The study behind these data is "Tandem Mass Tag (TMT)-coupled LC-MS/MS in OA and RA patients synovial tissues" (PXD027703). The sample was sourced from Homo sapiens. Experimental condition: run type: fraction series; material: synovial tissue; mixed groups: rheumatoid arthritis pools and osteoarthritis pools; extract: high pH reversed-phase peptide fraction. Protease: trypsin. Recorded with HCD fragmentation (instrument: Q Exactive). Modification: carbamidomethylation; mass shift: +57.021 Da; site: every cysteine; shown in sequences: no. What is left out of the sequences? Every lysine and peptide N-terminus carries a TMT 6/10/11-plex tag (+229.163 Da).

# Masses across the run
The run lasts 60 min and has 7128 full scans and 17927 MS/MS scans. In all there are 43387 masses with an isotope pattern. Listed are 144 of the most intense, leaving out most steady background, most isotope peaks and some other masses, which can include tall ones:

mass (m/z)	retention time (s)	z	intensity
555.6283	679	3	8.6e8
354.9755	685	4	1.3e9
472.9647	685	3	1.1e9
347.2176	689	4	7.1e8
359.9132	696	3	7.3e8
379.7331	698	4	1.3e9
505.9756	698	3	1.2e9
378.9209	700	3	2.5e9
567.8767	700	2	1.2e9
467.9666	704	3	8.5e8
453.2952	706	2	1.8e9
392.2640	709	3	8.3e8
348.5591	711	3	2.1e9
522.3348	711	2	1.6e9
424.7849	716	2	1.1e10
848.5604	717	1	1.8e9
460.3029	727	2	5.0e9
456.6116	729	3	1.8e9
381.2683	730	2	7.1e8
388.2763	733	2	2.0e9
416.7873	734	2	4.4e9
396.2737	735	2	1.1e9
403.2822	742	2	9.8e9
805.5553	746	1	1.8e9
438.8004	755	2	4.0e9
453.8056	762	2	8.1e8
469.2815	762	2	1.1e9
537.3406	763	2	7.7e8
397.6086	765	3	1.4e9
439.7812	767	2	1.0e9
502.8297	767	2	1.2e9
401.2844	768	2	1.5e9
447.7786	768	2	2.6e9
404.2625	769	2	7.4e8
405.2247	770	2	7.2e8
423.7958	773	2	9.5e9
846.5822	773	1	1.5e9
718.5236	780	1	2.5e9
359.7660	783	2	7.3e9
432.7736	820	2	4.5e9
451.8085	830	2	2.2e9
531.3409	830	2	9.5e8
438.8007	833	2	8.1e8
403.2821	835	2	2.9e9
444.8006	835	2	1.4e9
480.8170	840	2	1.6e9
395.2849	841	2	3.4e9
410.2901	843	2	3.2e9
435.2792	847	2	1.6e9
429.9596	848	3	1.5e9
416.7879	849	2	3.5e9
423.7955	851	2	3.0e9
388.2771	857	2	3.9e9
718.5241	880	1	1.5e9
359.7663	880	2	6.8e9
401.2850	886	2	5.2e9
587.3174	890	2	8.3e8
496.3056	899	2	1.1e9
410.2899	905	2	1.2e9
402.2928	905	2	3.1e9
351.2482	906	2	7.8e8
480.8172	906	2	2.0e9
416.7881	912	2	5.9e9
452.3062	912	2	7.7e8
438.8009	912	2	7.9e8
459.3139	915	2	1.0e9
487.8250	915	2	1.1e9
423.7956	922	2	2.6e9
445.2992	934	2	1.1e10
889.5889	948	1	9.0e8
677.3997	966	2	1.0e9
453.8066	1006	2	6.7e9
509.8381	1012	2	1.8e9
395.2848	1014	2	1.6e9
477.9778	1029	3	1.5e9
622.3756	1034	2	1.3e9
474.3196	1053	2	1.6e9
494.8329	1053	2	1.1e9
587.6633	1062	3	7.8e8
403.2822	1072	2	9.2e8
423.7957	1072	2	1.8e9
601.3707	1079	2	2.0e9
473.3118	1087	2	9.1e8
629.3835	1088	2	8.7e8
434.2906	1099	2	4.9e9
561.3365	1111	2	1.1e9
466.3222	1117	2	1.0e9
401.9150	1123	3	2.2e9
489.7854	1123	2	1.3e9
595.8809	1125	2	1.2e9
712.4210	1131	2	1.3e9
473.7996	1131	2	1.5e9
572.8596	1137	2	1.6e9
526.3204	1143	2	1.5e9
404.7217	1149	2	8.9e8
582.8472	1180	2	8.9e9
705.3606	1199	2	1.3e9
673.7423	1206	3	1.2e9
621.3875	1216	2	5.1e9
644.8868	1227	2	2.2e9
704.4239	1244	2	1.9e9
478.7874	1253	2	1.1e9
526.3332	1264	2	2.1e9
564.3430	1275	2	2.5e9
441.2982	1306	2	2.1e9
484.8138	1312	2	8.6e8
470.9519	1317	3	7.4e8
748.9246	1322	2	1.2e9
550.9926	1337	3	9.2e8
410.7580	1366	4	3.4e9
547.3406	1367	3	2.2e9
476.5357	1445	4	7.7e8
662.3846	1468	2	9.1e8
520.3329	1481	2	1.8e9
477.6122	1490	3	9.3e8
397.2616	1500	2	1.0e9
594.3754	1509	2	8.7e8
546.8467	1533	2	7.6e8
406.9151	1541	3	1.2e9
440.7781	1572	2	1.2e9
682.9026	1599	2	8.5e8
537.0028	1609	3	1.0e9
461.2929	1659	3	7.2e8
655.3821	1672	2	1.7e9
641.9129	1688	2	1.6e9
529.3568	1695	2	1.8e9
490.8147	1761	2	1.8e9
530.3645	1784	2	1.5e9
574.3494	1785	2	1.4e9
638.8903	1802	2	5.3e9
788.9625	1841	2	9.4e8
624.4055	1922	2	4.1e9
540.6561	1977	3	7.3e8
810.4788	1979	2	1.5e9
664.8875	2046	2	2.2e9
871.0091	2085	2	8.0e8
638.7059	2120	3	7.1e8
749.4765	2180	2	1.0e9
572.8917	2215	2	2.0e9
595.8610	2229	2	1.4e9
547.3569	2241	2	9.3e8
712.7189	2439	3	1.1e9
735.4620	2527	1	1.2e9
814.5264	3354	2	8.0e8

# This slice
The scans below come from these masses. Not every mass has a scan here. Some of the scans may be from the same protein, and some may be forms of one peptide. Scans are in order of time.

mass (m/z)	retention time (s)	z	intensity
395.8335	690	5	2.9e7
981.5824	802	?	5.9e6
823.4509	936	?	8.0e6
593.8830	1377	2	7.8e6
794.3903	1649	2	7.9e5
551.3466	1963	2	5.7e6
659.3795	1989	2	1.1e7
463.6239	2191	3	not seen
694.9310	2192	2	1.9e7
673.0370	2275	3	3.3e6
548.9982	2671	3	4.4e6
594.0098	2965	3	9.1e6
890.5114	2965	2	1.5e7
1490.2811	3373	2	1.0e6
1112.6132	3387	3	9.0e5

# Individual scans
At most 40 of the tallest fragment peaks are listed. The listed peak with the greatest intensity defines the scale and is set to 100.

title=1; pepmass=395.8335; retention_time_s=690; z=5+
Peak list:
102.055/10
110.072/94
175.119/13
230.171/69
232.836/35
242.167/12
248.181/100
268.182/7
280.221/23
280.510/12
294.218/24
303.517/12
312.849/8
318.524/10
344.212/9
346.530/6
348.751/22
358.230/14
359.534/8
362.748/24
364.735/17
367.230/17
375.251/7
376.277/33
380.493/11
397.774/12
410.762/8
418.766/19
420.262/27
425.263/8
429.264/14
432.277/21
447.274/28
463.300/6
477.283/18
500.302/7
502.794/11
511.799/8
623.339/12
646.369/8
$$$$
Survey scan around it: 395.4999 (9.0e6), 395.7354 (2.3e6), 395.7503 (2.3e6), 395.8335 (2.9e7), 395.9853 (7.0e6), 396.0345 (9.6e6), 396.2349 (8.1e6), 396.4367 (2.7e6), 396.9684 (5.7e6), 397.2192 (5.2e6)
Ions assigned: y(1) 376.277, y(3) 623.339, b(1)++ 294.218, b(2)++ 362.748, b(2)+++ 242.167, Imm-E 102.055, Imm-H 110.072, whole tag 230.171
Sequences that fit:
  KHEAVSQLCSK picked at isotope +1, 0.70
  KHEAVSQ[Deamidated]LCSK, 0.20
Deamidation and a 13C precursor both add about 1 Da.
From: Nesprin-1 (SYNE1, Q8NF91)

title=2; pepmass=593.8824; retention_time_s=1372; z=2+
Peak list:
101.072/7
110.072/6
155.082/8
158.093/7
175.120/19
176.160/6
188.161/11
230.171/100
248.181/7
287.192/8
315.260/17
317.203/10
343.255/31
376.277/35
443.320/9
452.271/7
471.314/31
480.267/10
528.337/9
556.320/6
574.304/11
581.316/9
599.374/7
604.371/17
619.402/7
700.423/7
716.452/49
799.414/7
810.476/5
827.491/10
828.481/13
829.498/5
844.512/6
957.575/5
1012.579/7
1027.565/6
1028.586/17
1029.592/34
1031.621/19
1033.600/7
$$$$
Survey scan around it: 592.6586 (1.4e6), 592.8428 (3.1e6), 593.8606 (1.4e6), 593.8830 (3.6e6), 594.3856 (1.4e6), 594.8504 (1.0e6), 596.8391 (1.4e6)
Ions assigned: y(1) 376.277, y(4) 619.402, y(5) 716.452, y(6) 844.512, b(1) 343.255, b(2) 471.314, y(6)-NH3 827.491, a(1) 315.260, a(2) 443.320, Imm-Q 101.072, whole tag 230.171
Sequences that fit:
  LQPGSVK, 0.98
From: Calponin-1 (CNN1, P51911) (or a close relative)
Probable co-eluting peptide: GLQATQLAR (2+, m/z 593.86): y(1) 175.120, b(3) 528.337, b(4) 599.374, b(5) 700.423, b(6) 828.481

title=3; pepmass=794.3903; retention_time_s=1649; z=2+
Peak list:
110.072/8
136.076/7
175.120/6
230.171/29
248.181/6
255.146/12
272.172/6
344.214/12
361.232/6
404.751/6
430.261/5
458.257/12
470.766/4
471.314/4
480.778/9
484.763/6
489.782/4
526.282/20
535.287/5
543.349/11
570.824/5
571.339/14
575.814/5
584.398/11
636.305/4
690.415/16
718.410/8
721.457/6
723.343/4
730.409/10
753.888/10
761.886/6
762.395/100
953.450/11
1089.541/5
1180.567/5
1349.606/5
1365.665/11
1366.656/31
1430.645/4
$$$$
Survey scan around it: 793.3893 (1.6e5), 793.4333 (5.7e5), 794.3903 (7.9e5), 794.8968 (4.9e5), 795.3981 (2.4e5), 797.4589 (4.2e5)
Ions assigned: y(1) 175.120, y(2) 272.172, y(5) 636.305, y(6) 723.343, b(1) 344.214, b(2) 458.257, b(3) 571.339, b(4) 718.410, y(2)-NH3 255.146, y(8)-CH4SO 953.450, a(2) 430.261, a(3) 543.349, a(4) 690.415, p-CH4SO++ 762.395, Imm-Y 136.076, whole tag 230.171
Sequences that fit:
  NNIFM[Oxidation]SNSYPR, 0.90
From: Myeloperoxidase (MPO, P05164)

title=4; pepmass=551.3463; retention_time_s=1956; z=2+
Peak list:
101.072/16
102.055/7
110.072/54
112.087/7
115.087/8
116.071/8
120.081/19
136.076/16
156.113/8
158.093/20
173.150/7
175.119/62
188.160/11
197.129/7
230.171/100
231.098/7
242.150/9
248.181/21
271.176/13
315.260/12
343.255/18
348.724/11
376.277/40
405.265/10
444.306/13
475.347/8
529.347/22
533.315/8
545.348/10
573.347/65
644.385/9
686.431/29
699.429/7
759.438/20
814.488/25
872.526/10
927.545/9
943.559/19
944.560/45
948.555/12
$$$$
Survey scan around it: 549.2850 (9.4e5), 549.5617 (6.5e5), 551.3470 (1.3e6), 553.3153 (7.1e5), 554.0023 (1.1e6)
Ions assigned: y(1) 175.119, y(4) 529.347, y(6) 759.438, b(1) 343.255, b(2) 444.306, b(3) 573.347, b(4) 686.431, b(5) 814.488, y(1)-NH3 158.093, y(2)-NH3 271.176, a(1) 315.260, a(3) 545.348, Imm-Q 101.072, Imm-E 102.055, Imm-R-NH3 112.087, whole tag 230.171
Sequences that fit:
  LTELQLR, 0.85

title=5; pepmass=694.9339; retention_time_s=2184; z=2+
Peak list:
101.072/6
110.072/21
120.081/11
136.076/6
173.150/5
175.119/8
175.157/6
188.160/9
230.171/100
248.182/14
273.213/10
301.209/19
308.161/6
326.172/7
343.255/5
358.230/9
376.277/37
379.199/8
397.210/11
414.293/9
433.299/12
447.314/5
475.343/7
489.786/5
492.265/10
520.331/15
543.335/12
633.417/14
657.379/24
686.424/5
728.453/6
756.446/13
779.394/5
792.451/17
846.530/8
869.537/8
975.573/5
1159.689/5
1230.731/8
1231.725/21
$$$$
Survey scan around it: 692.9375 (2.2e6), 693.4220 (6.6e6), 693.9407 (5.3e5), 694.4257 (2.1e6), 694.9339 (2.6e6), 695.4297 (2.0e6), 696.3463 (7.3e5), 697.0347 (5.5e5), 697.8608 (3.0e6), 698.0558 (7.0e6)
Ions assigned: y(1) 376.277, y(2) 433.299, y(3) 520.331, y(4) 633.417, y(6) 846.530, y(7) 975.573, b(1) 301.209, b(2) 414.293, b(3) 543.335, b(4) 657.379, b(5) 756.446, b(6) 869.537, y(5)-NH3++ 358.230, a(1) 273.213, a(5) 728.453, p-NH3++ 686.424, whole tag 230.171
Sequences that fit:
  ALENVLSGK, 0.99
From: NADH dehydrogenase [ubiquinone] 1 alpha subcomplex subunit 2 (NDUFA2, O43678)

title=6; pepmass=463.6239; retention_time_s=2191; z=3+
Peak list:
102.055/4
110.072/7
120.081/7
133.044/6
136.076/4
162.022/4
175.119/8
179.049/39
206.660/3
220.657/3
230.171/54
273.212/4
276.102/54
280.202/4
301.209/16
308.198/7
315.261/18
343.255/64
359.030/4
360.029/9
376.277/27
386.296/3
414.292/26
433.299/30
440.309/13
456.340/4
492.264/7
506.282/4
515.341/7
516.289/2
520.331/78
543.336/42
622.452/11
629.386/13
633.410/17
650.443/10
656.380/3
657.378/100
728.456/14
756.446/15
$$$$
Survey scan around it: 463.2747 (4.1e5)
The same neutral mass as scan 5, at another charge and at about the same time. Shared peaks include scan 5's b(2), b(3), b(4), b(5), y(1), y(2), y(3) and y(4).
Ions assigned: y(1) 376.277, y(2) 433.299, y(3) 520.331, y(4) 633.410, b(1) 301.209, b(2) 414.292, b(3) 543.336, b(4) 657.378, b(5) 756.446, a(1) 273.212, a(2) 386.296, a(3) 515.341, a(4) 629.386, a(5) 728.456, Imm-E 102.055, whole tag 230.171
Sequences that fit:
  ALENVLSGK, 0.99
From: NADH dehydrogenase [ubiquinone] 1 alpha subcomplex subunit 2 (NDUFA2, O43678)

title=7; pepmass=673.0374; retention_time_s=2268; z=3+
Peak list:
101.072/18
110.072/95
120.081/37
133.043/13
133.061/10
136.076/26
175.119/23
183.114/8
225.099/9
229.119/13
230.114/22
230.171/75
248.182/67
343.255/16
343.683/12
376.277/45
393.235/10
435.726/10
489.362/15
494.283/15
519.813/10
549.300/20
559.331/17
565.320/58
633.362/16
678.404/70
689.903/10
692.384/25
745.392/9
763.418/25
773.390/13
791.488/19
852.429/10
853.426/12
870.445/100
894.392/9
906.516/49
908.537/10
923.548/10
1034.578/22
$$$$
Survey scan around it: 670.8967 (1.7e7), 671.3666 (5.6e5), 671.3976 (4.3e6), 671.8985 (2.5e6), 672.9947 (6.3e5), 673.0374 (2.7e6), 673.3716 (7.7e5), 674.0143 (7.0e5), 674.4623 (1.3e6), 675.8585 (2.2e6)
Ions assigned: y(1) 175.119, y(5) 549.300, y(6)++ 343.683, y(7) 773.390, y(8) 870.445, y(8)++ 435.726, b(1) 393.235, b(2) 494.283, b(3) 565.320, b(4) 678.404, b(5) 791.488, b(6) 906.516, b(7) 1034.578, y(8)-H2O 852.429, y(8)-NH3 853.426, internal SH 225.099, internal LN[Deamidated] 229.119, Imm-Q 101.072, Imm-H 110.072, Imm-Y 136.076, whole tag 230.171
Sequences that fit:
  YTAILN[Deamidated]QIPSHSSSIR, 0.99
From: Collagen alpha-1(XIV) chain (COL14A1, Q05707)

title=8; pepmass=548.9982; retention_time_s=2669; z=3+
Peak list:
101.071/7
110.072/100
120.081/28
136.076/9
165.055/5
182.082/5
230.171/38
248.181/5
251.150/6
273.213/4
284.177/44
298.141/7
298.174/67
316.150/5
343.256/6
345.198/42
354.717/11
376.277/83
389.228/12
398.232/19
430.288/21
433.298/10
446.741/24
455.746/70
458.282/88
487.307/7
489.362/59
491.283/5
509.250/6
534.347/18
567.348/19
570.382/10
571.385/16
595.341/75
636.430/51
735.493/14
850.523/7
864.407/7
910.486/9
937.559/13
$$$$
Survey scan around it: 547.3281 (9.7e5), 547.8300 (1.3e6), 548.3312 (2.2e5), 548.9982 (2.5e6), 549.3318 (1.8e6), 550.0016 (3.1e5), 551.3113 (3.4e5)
Ions assigned: y(1) 376.277, y(2) 489.362, y(3) 636.430, y(4) 735.493, y(5) 850.523, y(6) 937.559, b(1) 345.198, b(2) 458.282, b(3) 595.341, b(3)++ 298.174, b(4)++ 354.717, b(5)++ 398.232, b(6) 910.486, b(6)++ 455.746, b(5)-H2O++ 389.228, b(6)-H2O++ 446.741, a(2) 430.288, a(3) 567.348, internal LH 251.150, internal LSD-H2O 298.141, internal LSD 316.150, Imm-H 110.072, Imm-F 120.081, whole tag 230.171
Sequences that fit:
  DLHLSDVFLK, 0.99
From: Complement component C6 (C6, P13671)

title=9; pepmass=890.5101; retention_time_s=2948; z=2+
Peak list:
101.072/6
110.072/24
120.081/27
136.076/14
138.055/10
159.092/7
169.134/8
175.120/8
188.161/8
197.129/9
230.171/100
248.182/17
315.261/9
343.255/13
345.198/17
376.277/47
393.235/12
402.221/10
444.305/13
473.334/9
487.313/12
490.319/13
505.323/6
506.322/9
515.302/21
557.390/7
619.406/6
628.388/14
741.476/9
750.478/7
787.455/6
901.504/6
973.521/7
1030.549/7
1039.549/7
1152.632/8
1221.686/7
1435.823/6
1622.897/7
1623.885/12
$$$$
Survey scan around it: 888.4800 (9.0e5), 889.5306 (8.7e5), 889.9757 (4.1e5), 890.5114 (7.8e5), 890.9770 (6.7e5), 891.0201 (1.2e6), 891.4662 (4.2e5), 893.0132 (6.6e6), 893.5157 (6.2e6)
Ions assigned: y(1) 376.277, y(2) 490.319, y(4) 750.478, y(6) 1039.549, y(7) 1152.632, y(10) 1435.823, b(1) 345.198, b(2) 402.221, b(3) 515.302, b(4) 628.388, b(5) 741.476, b(6) 901.504, b(7) 1030.549, a(3) 487.313, Imm-F 120.081, whole tag 230.171
Sequences that fit:
  DGIILCEFINK, 0.99
From: Calponin-1 (CNN1, P51911)

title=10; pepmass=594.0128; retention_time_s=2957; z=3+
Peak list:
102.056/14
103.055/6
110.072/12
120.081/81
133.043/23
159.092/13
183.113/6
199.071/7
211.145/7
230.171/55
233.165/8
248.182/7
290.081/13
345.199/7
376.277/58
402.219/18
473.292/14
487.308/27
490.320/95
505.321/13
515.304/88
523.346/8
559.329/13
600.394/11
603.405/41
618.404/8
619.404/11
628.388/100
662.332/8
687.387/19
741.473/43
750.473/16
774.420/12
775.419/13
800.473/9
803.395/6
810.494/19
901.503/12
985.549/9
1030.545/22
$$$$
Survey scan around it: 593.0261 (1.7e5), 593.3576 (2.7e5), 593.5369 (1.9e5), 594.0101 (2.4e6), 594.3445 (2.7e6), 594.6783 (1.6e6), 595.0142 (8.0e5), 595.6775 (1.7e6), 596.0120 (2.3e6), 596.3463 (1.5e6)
Same neutral mass as scan 9, at another charge and at about the same time. The peaks in common include scan 9's b(3), b(4), b(5), b(6), b(7), y(1), y(2) and y(4).
Ions assigned: y(1) 376.277, y(2) 490.320, y(3) 603.405, y(4) 750.473, b(1) 345.199, b(2) 402.219, b(3) 515.304, b(4) 628.388, b(5) 741.473, b(6) 901.503, b(7) 1030.545, y(2)-NH3 473.292, a(3) 487.308, a(4) 600.394, internal CE 290.081, Imm-E 102.056, Imm-F 120.081, Imm-C(cam) 133.043, whole tag 230.171
Sequences that fit:
  DGIILCEFINK, 0.90
From: Calponin-1 (CNN1, P51911)

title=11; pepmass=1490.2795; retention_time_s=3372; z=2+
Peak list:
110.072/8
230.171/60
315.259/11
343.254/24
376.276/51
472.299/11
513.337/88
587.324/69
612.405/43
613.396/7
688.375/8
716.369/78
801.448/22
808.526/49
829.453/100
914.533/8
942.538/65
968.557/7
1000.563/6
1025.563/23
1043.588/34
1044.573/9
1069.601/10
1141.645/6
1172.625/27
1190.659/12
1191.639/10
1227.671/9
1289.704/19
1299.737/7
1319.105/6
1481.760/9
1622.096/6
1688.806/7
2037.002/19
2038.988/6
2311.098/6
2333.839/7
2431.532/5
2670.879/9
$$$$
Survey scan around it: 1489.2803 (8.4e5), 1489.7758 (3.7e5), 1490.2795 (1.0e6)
Ions assigned: y(1) 376.276, y(2) 513.337, y(3) 612.405, y(5) 808.526, y(6) 968.557, y(7) 1069.601, y(9) 1227.671, b(1) 343.254, b(2) 472.299, b(3) 587.324, b(4) 716.369, b(5) 829.453, b(6) 942.538, b(7) 1043.588, b(8) 1190.659, b(7)-H2O 1025.563, a(1) 315.259, a(4) 688.375, Imm-H 110.072, whole tag 230.171
Sequences that fit:
  IEDELITFVCETASATCPVVHK picked at isotope +2, 0.99
From: Collagen alpha-1(XIV) chain (COL14A1, Q05707)

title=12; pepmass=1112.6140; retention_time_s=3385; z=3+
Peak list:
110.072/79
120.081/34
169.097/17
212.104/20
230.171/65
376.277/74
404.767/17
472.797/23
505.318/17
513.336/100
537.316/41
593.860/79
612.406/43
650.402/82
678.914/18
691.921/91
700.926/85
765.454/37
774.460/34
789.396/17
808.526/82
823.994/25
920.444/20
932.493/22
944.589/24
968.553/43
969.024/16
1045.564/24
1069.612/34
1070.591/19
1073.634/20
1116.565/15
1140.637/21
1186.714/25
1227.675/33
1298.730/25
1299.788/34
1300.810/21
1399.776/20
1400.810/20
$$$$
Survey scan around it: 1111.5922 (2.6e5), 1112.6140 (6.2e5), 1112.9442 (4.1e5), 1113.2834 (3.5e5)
Ions assigned: y(1) 376.277, y(2) 513.336, y(3) 612.406, y(5) 808.526, y(5)++ 404.767, y(6) 968.553, y(7) 1069.612, y(8) 1140.637, y(9) 1227.675, b(4) 944.589, b(4)++ 472.797, b(5) 1073.634, b(5)++ 537.316, b(6) 1186.714, b(6)++ 593.860, b(7) 1299.788, b(7)++ 650.402, b(8)++ 700.926, b(9)++ 774.460, b(10)++ 823.994, b(8)-H2O++ 691.921, b(9)-H2O++ 765.454, b(14)-H2O++ 1045.564, Imm-H 110.072, Imm-F 120.081, whole tag 230.171
Sequences that fit:
  KIEDELITFVCETASATCPVVHK picked at isotope +1, 0.99
From: Collagen alpha-1(XIV) chain (COL14A1, Q05707)

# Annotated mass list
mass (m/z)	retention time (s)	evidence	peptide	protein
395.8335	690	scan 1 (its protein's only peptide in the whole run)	KHEAVSQLCSK picked at isotope +1 (uncertain)	SYNE1 (rests on one peptide)
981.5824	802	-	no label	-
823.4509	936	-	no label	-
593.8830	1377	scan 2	LQPGSVK	CNN1 (or a close relative)
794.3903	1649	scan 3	NNIFM[Oxidation]SNSYPR	MPO
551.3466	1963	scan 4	LTELQLR	-
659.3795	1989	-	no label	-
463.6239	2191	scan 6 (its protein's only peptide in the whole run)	ALENVLSGK	NDUFA2 (rests on one peptide)
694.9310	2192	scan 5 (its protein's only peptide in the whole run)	ALENVLSGK	NDUFA2 (rests on one peptide)
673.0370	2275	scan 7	YTAILN[Deamidated]QIPSHSSSIR	COL14A1
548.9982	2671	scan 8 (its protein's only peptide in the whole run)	DLHLSDVFLK	C6 (rests on one peptide)
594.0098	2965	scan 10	DGIILCEFINK	CNN1
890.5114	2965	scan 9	DGIILCEFINK	CNN1
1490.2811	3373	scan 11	IEDELITFVCETASATCPVVHK picked at isotope +2	COL14A1
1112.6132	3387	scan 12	KIEDELITFVCETASATCPVVHK picked at isotope +1	COL14A1

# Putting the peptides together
- Scans 2, 9 and 10: 2 peptides of Calponin-1 (CNN1, P51911). These scans cover residues 56-73 of its 297 residues. 1 of the peptides could also come from a close relative.
- Scans 7, 11 and 12: 3 peptides of Collagen alpha-1(XIV) chain (COL14A1, Q05707). These scans cover residues 1200-1222 and 1635-1650 of its 1796 residues.